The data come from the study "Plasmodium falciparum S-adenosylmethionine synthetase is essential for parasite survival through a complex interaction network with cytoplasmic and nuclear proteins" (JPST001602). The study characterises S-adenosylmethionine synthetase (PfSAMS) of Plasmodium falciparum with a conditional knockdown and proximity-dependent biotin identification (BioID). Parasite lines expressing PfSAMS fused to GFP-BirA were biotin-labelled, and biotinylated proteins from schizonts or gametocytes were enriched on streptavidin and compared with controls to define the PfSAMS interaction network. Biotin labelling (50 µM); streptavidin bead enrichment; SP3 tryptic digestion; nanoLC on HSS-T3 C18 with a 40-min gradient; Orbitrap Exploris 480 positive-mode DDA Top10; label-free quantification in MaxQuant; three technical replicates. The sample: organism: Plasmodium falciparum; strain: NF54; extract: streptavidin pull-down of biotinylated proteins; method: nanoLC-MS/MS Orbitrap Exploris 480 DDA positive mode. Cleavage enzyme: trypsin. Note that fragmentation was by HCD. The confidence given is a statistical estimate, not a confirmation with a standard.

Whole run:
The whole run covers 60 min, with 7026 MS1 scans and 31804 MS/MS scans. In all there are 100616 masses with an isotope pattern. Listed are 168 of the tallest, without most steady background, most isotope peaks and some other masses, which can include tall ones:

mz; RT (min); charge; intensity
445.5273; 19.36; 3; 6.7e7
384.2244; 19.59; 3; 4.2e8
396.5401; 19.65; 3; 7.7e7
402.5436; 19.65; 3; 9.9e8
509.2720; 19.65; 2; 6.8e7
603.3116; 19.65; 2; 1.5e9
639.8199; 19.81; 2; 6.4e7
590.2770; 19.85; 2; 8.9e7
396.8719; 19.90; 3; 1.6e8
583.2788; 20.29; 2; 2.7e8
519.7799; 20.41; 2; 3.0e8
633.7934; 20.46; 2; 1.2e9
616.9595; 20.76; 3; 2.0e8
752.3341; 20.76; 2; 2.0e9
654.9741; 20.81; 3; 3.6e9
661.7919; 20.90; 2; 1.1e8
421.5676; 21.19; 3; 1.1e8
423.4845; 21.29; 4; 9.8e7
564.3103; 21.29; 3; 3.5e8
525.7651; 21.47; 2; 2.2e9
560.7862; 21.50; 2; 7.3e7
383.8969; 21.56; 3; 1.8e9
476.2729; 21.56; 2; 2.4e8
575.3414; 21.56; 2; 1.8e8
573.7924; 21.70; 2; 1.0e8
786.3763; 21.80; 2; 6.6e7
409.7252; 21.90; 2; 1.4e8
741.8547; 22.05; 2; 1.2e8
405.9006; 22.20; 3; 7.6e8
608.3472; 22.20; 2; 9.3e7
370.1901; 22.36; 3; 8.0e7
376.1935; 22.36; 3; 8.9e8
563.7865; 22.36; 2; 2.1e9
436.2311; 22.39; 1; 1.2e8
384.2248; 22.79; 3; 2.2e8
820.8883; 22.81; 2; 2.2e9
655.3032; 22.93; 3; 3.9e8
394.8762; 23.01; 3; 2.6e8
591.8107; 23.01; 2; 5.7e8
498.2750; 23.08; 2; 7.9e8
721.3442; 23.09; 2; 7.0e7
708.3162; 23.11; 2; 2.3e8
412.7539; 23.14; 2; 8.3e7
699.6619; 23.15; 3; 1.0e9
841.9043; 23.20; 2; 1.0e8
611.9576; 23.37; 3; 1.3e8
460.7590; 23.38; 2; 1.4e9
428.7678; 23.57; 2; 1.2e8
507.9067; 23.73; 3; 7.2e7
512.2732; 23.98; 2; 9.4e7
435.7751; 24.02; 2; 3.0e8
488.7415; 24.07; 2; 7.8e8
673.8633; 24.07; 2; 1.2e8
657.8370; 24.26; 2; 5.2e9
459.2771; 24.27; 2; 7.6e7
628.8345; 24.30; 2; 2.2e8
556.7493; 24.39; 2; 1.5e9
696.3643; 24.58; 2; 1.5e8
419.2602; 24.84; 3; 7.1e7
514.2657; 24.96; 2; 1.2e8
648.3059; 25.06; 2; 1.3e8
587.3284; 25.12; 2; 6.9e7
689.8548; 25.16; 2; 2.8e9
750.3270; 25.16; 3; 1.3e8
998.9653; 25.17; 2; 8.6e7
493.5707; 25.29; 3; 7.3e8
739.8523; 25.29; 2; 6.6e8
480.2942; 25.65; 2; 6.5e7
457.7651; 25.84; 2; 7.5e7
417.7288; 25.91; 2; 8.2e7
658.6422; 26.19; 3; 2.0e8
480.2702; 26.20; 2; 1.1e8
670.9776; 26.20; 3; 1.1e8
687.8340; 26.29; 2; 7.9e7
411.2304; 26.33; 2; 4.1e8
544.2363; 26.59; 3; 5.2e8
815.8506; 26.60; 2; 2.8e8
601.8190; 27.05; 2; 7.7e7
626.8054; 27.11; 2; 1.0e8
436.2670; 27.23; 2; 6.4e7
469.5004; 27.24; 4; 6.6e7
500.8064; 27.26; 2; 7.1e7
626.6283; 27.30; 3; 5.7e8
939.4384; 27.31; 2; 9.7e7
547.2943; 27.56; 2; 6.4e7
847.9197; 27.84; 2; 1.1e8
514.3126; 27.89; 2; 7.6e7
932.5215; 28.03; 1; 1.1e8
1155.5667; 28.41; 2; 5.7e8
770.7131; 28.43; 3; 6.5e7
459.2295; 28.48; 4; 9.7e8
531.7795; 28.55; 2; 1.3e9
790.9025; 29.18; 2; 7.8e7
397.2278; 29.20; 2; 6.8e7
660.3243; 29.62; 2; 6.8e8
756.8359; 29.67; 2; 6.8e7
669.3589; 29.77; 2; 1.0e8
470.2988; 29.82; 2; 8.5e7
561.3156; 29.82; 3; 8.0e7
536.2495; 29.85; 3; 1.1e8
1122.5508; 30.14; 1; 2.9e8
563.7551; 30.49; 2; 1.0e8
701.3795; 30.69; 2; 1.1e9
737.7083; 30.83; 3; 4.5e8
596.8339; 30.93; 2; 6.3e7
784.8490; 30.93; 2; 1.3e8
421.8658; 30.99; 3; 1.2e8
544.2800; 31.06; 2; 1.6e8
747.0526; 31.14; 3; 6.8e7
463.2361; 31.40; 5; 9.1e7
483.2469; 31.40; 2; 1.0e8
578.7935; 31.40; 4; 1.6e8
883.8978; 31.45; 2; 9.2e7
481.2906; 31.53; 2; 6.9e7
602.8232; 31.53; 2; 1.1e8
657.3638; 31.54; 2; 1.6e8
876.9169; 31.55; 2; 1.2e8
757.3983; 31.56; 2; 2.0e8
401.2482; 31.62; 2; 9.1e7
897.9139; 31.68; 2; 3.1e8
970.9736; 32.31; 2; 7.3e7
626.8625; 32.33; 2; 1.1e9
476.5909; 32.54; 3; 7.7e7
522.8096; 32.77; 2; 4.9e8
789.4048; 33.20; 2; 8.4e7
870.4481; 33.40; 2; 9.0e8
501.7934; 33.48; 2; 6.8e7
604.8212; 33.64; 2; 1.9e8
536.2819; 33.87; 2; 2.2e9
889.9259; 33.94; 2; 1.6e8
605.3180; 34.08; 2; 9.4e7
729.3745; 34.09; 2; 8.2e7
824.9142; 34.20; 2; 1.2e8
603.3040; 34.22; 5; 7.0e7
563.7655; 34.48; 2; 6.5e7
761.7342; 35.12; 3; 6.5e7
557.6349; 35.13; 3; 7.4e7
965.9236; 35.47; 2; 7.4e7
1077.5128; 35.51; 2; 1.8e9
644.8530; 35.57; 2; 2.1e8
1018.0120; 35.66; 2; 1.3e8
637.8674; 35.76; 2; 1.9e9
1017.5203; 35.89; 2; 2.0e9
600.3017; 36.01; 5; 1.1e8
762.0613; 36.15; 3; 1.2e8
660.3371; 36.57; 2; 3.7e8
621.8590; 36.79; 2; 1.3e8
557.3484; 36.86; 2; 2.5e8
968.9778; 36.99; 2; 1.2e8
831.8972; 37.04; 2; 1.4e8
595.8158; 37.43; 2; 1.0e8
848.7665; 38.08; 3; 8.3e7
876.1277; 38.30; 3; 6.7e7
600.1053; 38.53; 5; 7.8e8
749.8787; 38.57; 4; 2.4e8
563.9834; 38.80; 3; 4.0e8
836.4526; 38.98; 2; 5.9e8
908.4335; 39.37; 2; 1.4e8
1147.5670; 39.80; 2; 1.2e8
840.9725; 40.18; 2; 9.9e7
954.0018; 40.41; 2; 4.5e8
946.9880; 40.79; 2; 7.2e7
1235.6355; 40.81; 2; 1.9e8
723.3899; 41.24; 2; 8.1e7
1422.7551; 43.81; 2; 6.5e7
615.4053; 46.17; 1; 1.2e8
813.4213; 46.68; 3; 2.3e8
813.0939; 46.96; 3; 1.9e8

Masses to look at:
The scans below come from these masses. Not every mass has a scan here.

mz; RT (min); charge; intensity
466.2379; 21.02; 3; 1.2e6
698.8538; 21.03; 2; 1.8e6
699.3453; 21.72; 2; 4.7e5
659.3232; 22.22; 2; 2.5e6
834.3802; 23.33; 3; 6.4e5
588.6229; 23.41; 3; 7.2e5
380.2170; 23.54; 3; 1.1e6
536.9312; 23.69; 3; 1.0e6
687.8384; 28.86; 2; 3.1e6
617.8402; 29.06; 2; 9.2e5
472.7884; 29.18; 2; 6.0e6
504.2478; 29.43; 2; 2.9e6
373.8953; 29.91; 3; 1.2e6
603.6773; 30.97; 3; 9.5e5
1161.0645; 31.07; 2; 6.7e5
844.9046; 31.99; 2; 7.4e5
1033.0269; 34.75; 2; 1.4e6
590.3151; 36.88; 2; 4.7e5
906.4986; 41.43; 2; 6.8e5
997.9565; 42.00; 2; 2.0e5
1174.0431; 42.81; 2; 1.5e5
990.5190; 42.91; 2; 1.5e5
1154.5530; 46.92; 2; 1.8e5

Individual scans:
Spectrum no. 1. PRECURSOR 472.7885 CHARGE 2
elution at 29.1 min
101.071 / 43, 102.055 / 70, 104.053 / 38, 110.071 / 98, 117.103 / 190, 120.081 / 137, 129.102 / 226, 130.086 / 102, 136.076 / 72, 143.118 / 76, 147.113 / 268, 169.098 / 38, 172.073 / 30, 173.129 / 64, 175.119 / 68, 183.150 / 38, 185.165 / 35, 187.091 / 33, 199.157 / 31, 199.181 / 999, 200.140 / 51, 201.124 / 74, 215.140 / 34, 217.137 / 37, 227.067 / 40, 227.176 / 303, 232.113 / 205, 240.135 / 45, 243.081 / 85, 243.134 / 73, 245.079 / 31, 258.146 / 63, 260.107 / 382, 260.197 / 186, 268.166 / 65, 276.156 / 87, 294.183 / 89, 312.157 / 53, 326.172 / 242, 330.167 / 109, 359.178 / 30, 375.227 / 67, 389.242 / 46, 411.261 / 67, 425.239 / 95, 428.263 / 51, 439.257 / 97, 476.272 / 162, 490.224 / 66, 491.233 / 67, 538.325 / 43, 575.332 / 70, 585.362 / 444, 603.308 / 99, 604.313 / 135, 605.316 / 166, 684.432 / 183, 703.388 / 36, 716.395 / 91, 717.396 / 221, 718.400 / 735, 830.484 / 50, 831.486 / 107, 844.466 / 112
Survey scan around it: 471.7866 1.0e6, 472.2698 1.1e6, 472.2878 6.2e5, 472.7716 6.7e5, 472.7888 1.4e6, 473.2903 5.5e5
Ion assignments: a2 199.181, y6 718.400, b2 227.176, y1 147.113, y1-H2O 129.102, y5 605.316, y4 476.272, int LES 330.167, y7 831.486, y1-NH3 130.086, y2 276.156, immonium E 102.055, y2-H2O 258.146, int LES-H2O 312.157, y3 389.242, b5-H2O 538.325
Possible peptides:
1) LILESLEK - 98%
Probably co-isolated: VC[Carbamidomethyl]VPLDIK, charge 2, m/z 472.27; its peaks: b2 260.107, y2 260.197, b3 359.178, y3 375.227, y5 585.362, y6 684.432, y7 844.466

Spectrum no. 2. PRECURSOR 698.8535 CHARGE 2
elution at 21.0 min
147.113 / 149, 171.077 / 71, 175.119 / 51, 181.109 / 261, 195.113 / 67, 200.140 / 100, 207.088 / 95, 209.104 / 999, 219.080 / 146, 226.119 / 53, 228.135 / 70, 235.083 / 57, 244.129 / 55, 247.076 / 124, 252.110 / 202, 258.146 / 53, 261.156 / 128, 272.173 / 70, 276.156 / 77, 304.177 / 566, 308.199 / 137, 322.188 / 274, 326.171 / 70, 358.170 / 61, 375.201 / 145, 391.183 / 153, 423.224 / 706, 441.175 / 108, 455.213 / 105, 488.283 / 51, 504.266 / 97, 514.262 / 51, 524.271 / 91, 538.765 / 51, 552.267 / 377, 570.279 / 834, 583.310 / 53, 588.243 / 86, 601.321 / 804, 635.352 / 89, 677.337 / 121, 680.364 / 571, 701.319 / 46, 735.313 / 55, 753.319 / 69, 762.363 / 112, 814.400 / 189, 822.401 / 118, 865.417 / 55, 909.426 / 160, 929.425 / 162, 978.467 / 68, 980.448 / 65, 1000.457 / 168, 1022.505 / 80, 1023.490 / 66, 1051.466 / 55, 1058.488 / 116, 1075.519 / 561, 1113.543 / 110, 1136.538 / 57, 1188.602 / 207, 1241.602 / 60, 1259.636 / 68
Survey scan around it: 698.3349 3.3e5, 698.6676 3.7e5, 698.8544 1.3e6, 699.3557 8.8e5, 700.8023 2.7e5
Ion assignments: b2 209.104, b3-H2O 304.177, y9 1075.519, b3 322.188, a2 181.109, y10 1188.602, b8 909.426, y1 147.113, y3 375.201, y2 261.156, y9-NH3 1058.488, int PNND 441.175, b8 2+ 455.213, y5 635.352, int PNNDF 588.243, b9 1022.505, y8 978.467, y11 1259.636, y3-NH3 358.170, y2-NH3 244.129, y4 488.283
Possible peptides:
1) HALPNNDFINNK - 99%

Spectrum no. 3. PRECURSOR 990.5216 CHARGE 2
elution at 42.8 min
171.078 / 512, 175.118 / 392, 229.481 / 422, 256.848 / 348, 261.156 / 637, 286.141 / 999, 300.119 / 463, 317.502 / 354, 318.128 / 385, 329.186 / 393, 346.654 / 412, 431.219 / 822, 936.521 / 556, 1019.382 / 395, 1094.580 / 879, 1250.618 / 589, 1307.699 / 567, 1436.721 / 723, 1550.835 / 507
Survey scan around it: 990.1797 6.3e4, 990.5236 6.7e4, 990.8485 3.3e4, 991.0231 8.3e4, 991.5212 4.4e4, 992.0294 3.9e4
Ion assignments: y10 1094.580, b4 431.219, y13 1436.721, y2 261.156, y12 1307.699, y8 936.521, b2-H2O 171.078, b3-H2O 300.119, b3 318.128
Possible peptides:
1) TSEIIENVSATFSNLINK - 90%

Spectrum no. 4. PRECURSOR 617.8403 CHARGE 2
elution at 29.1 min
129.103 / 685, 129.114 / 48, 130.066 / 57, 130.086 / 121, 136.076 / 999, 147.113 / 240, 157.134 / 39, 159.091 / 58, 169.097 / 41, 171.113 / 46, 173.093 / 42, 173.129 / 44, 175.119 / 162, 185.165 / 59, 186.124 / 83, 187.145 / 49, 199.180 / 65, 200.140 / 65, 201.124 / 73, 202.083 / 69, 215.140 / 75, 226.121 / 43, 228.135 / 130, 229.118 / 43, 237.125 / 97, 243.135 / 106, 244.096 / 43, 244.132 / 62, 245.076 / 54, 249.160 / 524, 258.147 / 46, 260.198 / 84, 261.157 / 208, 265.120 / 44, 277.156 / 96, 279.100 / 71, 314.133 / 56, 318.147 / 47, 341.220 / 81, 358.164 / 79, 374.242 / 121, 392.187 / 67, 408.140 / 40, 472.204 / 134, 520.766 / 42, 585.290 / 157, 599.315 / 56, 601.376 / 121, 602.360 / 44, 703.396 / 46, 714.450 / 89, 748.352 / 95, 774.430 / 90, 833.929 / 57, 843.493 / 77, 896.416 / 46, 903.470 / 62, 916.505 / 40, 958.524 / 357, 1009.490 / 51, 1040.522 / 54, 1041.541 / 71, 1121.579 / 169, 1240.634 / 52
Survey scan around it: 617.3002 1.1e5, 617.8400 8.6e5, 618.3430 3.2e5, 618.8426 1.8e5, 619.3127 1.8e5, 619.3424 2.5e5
Ion assignments: immonium Y 136.076, y1-H2O 129.103, a2 249.160, y8 958.524, y1 147.113, y2 261.157, y9 1121.579, int DEIN 472.204, int IN 228.135, y1-NH3 130.086, y3 374.242, y5 601.376, int EI 243.135, b2 277.156, b6 748.352, y6 714.450, int INI 341.220, int DEI 358.164, y7 843.493, int EI-CO 215.140, int YD 279.100, b3 392.187, int IN-CO 200.140, y2-NH3 244.132, int DE 245.076, int YDE 408.140
Possible peptides:
1) IYDEINIINK - 99%

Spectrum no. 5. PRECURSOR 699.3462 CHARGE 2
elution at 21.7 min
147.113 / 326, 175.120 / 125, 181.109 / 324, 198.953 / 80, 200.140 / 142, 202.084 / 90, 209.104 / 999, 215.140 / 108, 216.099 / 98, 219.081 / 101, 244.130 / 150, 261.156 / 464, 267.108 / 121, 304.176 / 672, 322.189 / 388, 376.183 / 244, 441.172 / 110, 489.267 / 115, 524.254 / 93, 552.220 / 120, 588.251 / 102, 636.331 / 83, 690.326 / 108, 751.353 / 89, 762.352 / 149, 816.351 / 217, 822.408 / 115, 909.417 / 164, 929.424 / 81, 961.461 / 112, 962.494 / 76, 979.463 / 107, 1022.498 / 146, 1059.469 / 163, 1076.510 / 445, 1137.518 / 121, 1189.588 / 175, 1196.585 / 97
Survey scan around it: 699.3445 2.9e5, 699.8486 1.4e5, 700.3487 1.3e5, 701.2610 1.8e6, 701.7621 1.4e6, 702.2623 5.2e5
Relative to scan 2, this peptide measures about 0.99 Da heavier. The peaks in common include scan 2's b2, b3, b8, b9, y1 and y2. Shifted by that mass: that scan's y3 to 376.183, y4 to 489.267, y5 to 636.331, y8 to 979.463, y9 to 1076.510.
Ion assignments: b2 209.104, b3-H2O 304.176, y2 261.156, y9 1076.510, b3 322.189, y1 147.113, a2 181.109, y3 376.183, y10 1189.588, b8 909.417, y9-NH3 1059.469, y2-NH3 244.130, b7 762.352, b9 1022.498, b10 1137.518, y4 489.267, int PNND 441.172, y8 979.463, y6 751.353, y5 636.331
Possible peptides:
1) HALPNNDFIN[Deamidated]NK - 99%

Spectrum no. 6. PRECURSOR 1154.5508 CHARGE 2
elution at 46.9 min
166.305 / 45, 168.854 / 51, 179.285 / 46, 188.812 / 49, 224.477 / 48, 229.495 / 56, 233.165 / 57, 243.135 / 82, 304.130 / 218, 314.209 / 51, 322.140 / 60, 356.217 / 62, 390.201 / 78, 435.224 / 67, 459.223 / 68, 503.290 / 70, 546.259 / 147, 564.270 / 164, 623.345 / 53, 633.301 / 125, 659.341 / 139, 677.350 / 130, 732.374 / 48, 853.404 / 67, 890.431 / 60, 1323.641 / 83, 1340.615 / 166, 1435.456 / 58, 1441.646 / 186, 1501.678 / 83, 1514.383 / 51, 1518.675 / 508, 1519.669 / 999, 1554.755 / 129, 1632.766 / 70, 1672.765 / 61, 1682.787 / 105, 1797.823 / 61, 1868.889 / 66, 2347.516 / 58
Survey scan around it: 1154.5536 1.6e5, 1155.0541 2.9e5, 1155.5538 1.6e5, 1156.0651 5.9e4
Ion assignments: y12 1518.675, b3-H2O 304.130, b5 564.270, b5-H2O 546.259, b6-H2O 659.341, b6 677.350, int FIEL 503.290, b4 435.224, y7 853.404, b3 322.140, y5 623.345
Possible peptides:
1) SSFIELIPEFYEDDESFLK - 90%

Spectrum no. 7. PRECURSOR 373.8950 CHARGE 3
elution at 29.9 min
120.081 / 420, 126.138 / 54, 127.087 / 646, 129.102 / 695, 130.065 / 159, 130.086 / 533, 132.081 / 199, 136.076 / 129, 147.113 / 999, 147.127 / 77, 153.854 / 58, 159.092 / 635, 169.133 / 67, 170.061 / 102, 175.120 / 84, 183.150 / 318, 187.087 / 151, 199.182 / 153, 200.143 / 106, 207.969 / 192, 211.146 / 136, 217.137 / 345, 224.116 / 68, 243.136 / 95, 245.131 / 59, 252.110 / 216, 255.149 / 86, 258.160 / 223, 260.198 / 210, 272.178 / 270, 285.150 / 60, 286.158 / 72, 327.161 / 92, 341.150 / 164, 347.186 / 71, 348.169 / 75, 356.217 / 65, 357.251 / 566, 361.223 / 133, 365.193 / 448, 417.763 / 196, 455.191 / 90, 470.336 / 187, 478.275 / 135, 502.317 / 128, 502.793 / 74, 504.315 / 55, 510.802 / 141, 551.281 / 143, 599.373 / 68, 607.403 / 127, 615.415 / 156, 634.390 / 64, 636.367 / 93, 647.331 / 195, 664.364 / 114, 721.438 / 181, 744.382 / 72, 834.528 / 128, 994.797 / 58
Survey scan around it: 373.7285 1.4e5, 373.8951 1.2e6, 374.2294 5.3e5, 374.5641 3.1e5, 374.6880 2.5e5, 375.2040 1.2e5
Ion assignments: y1 147.113, y1-H2O 129.102, immonium W 159.092, y3 357.251, y1-NH3 130.086, int LNH 365.193, a2 258.160, y2 260.198, y7 2+ 417.763, y4 470.336, y6 721.438, y8 2+ 510.802, b8-H2O 2+ 478.275, y6 2+ 361.223, y7 834.528, y5 607.403, b2 286.158
Possible peptides:
1) VWLNHLPIK - 99%

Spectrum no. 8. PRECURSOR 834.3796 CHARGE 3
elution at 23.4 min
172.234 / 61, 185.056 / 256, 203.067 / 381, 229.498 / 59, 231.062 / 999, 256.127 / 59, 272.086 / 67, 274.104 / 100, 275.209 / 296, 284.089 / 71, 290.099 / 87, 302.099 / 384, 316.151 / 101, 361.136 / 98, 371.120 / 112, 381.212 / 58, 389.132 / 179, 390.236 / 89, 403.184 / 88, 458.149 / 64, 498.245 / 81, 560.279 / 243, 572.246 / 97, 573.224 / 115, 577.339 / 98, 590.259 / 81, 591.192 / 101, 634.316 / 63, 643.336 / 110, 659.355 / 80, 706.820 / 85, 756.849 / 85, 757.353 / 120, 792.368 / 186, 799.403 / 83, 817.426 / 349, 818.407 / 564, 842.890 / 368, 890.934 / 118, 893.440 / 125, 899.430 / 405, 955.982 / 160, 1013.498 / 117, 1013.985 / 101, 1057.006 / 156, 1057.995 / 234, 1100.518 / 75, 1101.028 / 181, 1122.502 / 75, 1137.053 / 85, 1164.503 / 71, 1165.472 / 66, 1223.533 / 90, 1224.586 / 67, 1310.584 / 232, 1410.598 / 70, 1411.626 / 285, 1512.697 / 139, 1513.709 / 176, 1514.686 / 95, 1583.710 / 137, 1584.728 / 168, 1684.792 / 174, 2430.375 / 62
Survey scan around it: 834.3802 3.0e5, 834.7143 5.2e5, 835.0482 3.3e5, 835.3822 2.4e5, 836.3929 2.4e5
Ion assignments: b2 231.062, y16 2+ 899.430, b3 302.099, a2 203.067, y15 2+ 842.890, y2 275.209, y12 1411.626, y11 1310.584, y14 2+ 792.368, y20 2+ M+1 1101.028, b4 389.132, y13 M+1 1513.709, y15 1684.792, y17 2+ 955.982, y19 2+ 1057.006, y13 1512.697, y14 1583.710, y7 893.440, y13 2+ M+1 757.353, y16-NH3 2+ 890.934, y18 2+ 1013.498, b4-H2O 371.120, b6 591.192, int SDI 316.151, a3 274.104, a4 361.136, y10 1223.533, y3 390.236, int SSDI 403.184, int SSD 290.099, y13 2+ 756.849, y20 2+ 1100.518, y9 1122.502, b3-H2O 284.089, int SSD-H2O 272.086, b5-H2O 458.149, y5 634.316
Possible peptides:
1) DDASSDILTATTSTNDMKDEDKK - 99%

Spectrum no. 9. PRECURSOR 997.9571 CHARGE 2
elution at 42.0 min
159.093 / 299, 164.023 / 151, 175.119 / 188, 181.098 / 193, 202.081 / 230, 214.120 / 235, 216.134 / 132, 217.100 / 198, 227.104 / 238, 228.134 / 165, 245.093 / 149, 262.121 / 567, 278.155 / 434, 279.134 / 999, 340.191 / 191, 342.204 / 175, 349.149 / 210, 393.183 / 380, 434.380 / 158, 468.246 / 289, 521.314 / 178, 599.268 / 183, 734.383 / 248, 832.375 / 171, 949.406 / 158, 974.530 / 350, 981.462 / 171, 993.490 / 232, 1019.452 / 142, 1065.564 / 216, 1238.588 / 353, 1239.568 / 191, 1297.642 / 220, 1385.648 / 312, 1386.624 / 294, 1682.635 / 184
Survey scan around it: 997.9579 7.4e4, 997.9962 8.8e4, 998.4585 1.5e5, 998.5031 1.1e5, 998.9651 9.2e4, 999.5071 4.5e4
Ion assignments: b2 262.121, y2 278.155, y3 393.183, y10 1238.588, y11 1385.648, y6 734.383, b3 349.149, int DLI 342.204, b2-NH3 245.093
Possible peptides:
1) FNSNFFENNFDLIDMK - 90%

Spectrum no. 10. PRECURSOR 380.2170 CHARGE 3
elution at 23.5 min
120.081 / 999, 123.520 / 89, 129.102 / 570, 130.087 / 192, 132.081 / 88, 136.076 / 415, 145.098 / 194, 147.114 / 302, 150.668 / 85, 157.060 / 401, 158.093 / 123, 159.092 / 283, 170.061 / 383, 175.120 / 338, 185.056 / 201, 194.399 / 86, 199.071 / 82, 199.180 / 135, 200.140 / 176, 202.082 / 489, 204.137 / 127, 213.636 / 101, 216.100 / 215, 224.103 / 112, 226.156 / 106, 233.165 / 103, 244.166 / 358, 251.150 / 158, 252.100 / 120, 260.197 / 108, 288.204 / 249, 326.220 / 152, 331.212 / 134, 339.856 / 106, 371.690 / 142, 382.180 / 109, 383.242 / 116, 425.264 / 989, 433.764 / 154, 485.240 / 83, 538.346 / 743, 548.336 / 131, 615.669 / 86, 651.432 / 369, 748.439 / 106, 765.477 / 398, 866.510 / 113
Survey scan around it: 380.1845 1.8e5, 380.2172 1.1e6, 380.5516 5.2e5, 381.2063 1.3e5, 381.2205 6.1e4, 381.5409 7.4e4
Ion assignments: y3 425.264, y4 538.346, b2 202.082, y6 765.477, y5 651.432, y1 175.120, y2 288.204, int TN 216.100, b2-NH3 185.056, int IH 251.150, y7 2+ 433.764, y5 2+ 326.220, y1-NH3 158.093, y6 2+ 383.242
Possible peptides:
1) SNATNLIHIR - 99%

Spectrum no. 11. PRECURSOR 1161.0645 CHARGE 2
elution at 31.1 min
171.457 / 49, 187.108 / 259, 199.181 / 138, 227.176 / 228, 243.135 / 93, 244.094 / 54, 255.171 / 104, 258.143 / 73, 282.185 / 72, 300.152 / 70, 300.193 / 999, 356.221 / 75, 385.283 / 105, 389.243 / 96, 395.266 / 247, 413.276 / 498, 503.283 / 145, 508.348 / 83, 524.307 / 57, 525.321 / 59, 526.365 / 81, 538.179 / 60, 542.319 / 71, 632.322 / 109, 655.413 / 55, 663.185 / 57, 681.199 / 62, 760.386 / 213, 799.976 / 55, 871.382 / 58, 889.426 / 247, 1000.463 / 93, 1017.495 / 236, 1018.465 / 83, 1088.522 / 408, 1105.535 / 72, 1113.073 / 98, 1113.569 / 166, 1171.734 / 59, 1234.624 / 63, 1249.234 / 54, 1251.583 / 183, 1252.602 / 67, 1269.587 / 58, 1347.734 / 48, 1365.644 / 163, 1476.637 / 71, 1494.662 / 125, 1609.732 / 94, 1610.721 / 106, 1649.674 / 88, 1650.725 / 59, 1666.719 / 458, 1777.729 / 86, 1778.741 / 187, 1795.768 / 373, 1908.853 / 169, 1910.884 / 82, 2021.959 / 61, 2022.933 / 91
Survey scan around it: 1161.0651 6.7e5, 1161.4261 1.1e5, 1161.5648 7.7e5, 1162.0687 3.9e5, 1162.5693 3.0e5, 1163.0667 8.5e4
Ion assignments: b3 300.193, b4 413.276, y14 1666.719, y9 1088.522, y15 1795.768, b2 187.108, b4-H2O 395.266, y7 889.426, y8 1017.495, int IL 227.176, y6 760.386, y15-NH3 1778.741, y10 1251.583, y16 1908.853, y11 1365.644, y4 503.283, int IL-CO 199.181, y12 1494.662, y5 632.322, a4 385.283, y3 389.243, y8-NH3 1000.463, int LE 243.135, y14-NH3 1649.674, y15-H2O 1777.729, b5-H2O 508.348, b5 526.365, int LLE 356.221, y2-H2O 258.143, b3-H2O 282.185, y12-H2O 1476.637, y17 2021.959, b6 655.413, int EN 244.094
Possible peptides:
1) SVILLEGDENYAQEQENLEK - 99%

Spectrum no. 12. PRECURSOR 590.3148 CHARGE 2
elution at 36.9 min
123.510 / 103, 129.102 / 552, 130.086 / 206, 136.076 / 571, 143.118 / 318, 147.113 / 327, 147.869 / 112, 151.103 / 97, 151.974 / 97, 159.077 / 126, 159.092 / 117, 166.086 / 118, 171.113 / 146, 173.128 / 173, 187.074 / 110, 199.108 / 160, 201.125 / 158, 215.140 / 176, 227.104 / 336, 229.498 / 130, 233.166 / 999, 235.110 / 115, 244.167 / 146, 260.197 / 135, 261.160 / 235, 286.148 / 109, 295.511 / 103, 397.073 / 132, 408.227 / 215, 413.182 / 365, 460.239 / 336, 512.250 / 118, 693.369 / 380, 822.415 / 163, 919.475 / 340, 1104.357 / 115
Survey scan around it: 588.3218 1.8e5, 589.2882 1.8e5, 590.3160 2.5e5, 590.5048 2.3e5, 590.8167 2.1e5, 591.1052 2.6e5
Ion assignments: a2 233.166, y1-H2O 129.102, y5 693.369, int PEW 413.182, b7 919.475, y7 2+ 460.239, int PE 227.104, y1 147.113, b2 261.160, y3 408.227, y1-NH3 130.086, y6 822.415, int PE-CO 199.108, int PEWV 512.250, immonium W 159.092
Possible peptides:
1) FLPEWVFNK - 99%

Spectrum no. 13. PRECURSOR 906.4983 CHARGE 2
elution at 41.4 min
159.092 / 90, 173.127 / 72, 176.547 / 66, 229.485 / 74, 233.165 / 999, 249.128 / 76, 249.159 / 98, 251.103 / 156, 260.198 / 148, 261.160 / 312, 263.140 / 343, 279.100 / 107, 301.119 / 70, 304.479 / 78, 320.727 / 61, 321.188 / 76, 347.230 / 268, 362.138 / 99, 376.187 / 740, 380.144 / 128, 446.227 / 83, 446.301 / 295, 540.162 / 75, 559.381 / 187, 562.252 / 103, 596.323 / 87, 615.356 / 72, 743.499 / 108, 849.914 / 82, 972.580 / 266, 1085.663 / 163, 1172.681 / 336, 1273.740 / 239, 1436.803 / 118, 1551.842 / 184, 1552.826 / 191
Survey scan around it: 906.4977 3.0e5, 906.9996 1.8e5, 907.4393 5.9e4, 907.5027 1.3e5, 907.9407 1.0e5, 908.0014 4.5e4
Ion assignments: a2 233.165, b3 376.187, y11 1172.681, b2 261.160, y4 446.301, y3 347.230, y9 972.580, y12 1273.740, y5 559.381, y14 1551.842, y10 1085.663, int DY-CO 251.103, y2 260.198, int DYT 380.144, y13 1436.803, y7 743.499, int DY 279.100, int DYT-H2O 362.138
Possible peptides:
1) FIDYTSLNDALIVSIK - 99%

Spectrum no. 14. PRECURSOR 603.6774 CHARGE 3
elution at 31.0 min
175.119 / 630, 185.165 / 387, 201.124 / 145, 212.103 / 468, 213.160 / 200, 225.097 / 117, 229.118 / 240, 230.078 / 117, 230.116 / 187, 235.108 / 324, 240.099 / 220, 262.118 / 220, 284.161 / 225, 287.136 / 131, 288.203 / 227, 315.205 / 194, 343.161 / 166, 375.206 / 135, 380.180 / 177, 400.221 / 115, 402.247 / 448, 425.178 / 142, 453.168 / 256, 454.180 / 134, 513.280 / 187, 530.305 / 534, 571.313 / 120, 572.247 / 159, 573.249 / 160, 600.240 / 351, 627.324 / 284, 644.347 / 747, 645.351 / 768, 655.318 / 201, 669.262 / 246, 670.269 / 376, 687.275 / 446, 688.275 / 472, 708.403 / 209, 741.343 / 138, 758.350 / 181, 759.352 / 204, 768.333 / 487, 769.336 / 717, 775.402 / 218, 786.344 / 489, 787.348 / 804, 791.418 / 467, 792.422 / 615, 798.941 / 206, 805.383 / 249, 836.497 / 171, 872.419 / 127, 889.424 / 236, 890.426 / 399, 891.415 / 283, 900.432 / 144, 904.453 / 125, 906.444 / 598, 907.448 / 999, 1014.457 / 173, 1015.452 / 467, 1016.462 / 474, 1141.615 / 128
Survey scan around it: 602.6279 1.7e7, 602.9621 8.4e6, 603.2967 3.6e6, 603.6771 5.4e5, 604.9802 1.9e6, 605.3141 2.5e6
Ion assignments: none made
Possible peptides: unassigned

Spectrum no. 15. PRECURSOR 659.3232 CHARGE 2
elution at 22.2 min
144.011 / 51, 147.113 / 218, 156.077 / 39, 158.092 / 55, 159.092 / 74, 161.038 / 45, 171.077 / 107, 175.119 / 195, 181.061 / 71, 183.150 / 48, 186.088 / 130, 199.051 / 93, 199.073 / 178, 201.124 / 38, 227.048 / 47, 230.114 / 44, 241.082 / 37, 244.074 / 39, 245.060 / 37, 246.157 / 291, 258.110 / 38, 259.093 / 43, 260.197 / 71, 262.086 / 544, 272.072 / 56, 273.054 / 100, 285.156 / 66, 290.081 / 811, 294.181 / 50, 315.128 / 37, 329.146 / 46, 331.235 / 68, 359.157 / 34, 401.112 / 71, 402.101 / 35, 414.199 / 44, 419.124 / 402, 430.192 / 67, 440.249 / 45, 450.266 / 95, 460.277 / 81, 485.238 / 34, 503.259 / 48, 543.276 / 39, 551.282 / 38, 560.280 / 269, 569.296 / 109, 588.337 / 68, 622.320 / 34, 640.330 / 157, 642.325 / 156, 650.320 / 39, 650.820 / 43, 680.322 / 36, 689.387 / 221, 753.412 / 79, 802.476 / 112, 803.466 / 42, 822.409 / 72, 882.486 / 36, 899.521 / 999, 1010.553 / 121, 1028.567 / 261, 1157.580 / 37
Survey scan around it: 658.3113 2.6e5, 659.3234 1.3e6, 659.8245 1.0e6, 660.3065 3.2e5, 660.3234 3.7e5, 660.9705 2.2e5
Ion assignments: y8 899.521, b2 290.081, a2 262.086, b3 419.124, y9 1028.567, y6 689.387, y1 147.113, int PLTQEA 640.330, y9-H2O 1010.553, y7 802.476, int PLTQE 569.296, y8 2+ 450.266, y4 460.277, b3-H2O 401.112, y2 260.197, y3 331.235, y5 588.337, int TQEA 430.192, b2-H2O 272.072, int QEA 329.146, int PLTQ 440.249, int TQ 230.114, p-H2O 2+ M+1 650.820, int EE 259.093, p-H2O 2+ 650.320, int QE 258.110, int EE-H2O 241.082, int TQE 359.157
Possible peptides:
1) C[Carbamidomethyl]EEPLTQEAIK - 99%

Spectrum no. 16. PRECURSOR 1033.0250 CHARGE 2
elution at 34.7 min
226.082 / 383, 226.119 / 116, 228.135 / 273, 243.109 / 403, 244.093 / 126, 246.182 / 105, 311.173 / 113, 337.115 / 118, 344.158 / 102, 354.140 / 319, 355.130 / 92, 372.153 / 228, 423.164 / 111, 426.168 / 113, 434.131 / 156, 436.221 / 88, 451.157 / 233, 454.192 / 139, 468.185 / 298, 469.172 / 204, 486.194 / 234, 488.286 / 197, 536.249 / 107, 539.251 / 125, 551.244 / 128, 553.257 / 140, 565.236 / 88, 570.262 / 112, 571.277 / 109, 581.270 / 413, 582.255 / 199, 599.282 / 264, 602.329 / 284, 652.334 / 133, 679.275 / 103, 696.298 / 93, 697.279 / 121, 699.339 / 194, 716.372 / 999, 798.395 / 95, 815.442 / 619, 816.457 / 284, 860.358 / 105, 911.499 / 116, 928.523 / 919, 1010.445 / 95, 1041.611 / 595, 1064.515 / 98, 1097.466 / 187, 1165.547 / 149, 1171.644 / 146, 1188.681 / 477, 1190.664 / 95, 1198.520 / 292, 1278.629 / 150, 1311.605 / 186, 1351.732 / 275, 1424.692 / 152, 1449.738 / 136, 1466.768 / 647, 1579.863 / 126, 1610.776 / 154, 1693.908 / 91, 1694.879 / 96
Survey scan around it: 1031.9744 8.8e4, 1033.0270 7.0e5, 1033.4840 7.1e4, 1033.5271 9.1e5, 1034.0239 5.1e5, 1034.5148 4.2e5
Ion assignments: y6 716.372, y8 928.523, y12 1466.768, y7 815.442, y9 1041.611, y10 1188.681, b5-H2O 581.270, int NQ 243.109, b2-H2O 226.082, b3-H2O 354.140, b4-H2O 468.185, y5 602.329, y11 1351.732, int NI 228.135, b5 599.282, b4 486.194, b3 372.153, b4-NH3 469.172, b5-NH3 582.255, y4 488.286, y6-NH3 699.339, y10-NH3 1171.644, y12-NH3 1449.738, y13 1579.863, b2 244.093, int IDYF 539.251, b6-NH3 697.279, y8-NH3 911.499, int DYF 426.168, y2 246.182, a3 344.158, b6-H2O 696.298, b3-NH3 355.130, y14 1693.908
Possible peptides:
1) ENQNIDYFILVNNNQVK - 99%

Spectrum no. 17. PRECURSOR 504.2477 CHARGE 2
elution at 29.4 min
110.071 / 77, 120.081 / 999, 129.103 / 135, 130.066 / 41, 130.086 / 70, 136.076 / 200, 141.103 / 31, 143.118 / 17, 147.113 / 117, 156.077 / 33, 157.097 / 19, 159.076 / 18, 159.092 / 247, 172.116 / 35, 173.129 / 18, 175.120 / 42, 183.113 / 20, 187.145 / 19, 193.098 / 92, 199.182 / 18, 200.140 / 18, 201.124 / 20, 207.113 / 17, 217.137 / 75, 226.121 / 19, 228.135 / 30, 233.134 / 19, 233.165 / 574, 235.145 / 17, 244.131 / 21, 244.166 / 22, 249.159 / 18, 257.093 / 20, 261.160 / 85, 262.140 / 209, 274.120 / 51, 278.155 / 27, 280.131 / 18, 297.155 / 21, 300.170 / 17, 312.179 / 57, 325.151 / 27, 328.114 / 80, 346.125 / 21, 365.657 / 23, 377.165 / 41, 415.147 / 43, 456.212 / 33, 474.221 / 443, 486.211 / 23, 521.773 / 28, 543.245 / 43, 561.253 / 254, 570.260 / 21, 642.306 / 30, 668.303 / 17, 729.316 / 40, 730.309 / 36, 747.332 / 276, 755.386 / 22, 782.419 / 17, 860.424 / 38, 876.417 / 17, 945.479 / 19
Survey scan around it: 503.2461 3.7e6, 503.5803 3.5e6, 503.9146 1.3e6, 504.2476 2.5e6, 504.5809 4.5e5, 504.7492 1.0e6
Ion assignments: immonium F 120.081, a2 233.165, y4 474.221, y6 747.332, y5 561.253, immonium W 159.092, y2 262.140, y1-H2O 129.103, y1 147.113, b2 261.160, int PDD 328.114, y1-NH3 130.086, int WS 274.120, int SPDD 415.147, y5-H2O 543.245, y3 377.165, y6-H2O 729.316, y7 860.424, y6-NH3 730.309, y4-H2O 456.212, y6-NH3 2+ 365.657, y2-H2O 244.131, int LW 300.170
Possible peptides:
1) FLWSPDDK - 99%

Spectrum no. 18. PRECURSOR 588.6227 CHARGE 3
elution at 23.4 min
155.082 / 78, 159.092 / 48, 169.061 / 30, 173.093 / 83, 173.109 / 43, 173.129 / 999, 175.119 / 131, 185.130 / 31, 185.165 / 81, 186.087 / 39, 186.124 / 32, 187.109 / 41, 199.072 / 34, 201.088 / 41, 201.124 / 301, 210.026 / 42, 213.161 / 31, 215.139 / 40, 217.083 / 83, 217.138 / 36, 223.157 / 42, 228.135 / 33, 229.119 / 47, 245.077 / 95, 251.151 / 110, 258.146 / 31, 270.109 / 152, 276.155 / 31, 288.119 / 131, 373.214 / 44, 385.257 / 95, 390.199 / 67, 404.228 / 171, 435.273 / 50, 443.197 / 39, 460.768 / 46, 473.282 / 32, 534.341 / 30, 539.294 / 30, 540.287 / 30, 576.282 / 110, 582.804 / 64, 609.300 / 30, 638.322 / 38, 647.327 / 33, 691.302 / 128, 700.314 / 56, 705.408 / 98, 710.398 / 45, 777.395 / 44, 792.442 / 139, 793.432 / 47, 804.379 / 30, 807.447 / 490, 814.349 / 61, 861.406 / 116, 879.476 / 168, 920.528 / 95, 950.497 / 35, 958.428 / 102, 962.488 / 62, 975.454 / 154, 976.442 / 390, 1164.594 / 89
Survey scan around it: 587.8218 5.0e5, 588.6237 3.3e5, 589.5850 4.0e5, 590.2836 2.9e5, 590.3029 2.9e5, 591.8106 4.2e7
Ion assignments: y8 879.476, y7 792.442, y1 175.119, b2 251.151, y6 705.408, b7 814.349, b6 700.314, y3 435.273, a2 223.157, b8 2+ 443.197, y9 950.497, y4 534.341, b5 540.287
Possible peptides:
1) HISTTC[Carbamidomethyl]NASSGNVFLR - 99%

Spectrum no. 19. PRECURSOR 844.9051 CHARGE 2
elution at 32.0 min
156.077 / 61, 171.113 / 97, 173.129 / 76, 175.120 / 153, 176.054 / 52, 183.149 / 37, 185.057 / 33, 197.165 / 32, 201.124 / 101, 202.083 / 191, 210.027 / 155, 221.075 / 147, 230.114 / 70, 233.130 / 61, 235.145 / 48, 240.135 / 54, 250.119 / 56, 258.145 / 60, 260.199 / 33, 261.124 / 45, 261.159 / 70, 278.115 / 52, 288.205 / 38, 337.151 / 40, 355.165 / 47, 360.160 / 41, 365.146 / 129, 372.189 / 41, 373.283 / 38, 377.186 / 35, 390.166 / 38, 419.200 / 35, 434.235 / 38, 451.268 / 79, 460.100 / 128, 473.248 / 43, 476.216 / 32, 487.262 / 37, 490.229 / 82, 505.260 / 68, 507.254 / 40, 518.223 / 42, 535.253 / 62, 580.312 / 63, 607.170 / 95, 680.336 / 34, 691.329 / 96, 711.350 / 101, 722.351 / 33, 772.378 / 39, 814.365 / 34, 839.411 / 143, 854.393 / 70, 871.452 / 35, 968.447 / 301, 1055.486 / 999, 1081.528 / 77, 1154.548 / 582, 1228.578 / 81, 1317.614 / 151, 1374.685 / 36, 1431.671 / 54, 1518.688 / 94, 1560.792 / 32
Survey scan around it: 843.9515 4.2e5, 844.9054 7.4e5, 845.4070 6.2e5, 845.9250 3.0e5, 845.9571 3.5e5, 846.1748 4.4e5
Ion assignments: y8 1055.486, y9 1154.548, y7 968.447, int SN 202.083, y1 175.120, y10 1317.614, y6 839.411, int SNY 365.146, y5 711.350, int IS 201.124, b2 171.113, y12 1518.688, y3 451.268, int IS-CO 173.129, y4 580.312, b5 535.253, b3 258.145, int NY-CO 250.119, y11 1431.671, b3-H2O 240.135, int NY 278.115, b4-NH3 355.165, b5-NH3 518.223, b4 372.189, a5 507.254, y3-NH3 434.235, y2 288.205, y7-NH3 2+ 476.216
Possible peptides:
1) GISNYVSEQMEYIR - 99%

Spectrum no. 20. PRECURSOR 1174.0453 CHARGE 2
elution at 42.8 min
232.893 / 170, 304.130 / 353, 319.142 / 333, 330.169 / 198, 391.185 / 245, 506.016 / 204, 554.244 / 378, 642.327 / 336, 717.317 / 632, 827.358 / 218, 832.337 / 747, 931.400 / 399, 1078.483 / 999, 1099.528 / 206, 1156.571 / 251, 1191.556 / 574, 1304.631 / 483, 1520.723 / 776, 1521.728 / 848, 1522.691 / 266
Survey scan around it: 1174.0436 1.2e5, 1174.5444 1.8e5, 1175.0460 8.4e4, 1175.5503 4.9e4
Ion assignments: y8 1078.483, y12 M+1 1521.728, y12 1520.723, y6 832.337, y5 717.317, y9 1191.556, y10 1304.631, y7 931.400, y4 554.244, b3-H2O 304.130, y3 391.185, b7 827.358, int ISE 330.169
Possible peptides:
1) FSSYDNISELIFVDYYDEK - 99%

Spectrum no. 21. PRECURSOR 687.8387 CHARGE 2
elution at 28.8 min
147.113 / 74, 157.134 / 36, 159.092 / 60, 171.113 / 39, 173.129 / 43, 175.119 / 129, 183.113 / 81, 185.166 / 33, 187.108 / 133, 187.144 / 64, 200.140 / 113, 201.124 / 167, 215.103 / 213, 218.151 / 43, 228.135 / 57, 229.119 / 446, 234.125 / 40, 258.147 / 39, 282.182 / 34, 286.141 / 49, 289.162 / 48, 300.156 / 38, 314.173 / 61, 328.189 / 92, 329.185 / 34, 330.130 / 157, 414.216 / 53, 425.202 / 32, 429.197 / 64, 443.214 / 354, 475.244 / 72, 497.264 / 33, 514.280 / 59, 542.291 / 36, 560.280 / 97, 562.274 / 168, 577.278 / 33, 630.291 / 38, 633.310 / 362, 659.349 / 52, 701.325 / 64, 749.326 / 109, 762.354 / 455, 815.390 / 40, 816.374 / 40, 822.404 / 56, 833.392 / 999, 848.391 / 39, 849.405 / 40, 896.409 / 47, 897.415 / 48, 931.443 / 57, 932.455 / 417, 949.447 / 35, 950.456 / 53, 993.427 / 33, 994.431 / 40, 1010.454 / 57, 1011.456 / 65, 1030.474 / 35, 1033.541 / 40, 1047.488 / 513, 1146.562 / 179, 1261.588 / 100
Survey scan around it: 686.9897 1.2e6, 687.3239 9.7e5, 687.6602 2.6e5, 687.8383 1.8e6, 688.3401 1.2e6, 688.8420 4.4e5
Ion assignments: y7 833.392, y9 1047.488, y6 762.354, b2 229.119, y8 932.455, y5 633.310, b4 443.214, int DV 215.103, y10 1146.562, y4 562.274, a2 201.124, int DVD 330.130, int DV-CO 187.108, y1 175.119, y11 1261.588, b3 328.189, y3 475.244, int DVDV 429.197, int VDV 314.173, immonium W 159.092, int DVA 286.141, y2 289.162, int VA 171.113, int VAE 300.156, b4-H2O 425.202
Possible peptides:
1) LDVDVAEASWNR - 99%
Probably co-isolated: LYHSEAFTVNFGDTEEAK, charge 3, m/z 686.66; its peaks: y1 147.113, y2 218.151, b3 414.216, b5 630.291, b6 701.325, b7 848.391, b8 949.447

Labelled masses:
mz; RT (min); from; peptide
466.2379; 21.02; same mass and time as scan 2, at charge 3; HALPNNDFINNK
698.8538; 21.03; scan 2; HALPNNDFINNK
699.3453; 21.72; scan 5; HALPNNDFIN[Deamidated]NK
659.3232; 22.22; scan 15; C[Carbamidomethyl]EEPLTQEAIK
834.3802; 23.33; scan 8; DDASSDILTATTSTNDMKDEDKK
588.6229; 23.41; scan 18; HISTTC[Carbamidomethyl]NASSGNVFLR
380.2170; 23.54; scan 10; SNATNLIHIR
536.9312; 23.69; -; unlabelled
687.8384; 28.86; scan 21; LDVDVAEASWNR
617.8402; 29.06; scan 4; IYDEINIINK
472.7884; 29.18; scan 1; LILESLEK
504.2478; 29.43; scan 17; FLWSPDDK
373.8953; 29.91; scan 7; VWLNHLPIK
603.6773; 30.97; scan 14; unlabelled
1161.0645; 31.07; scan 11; SVILLEGDENYAQEQENLEK
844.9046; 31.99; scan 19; GISNYVSEQMEYIR
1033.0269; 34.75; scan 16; ENQNIDYFILVNNNQVK
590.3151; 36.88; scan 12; FLPEWVFNK
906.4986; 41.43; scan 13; FIDYTSLNDALIVSIK
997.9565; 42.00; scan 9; FNSNFFENNFDLIDMK
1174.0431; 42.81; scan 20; FSSYDNISELIFVDYYDEK
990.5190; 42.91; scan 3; TSEIIENVSATFSNLINK
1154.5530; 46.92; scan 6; SSFIELIPEFYEDDESFLK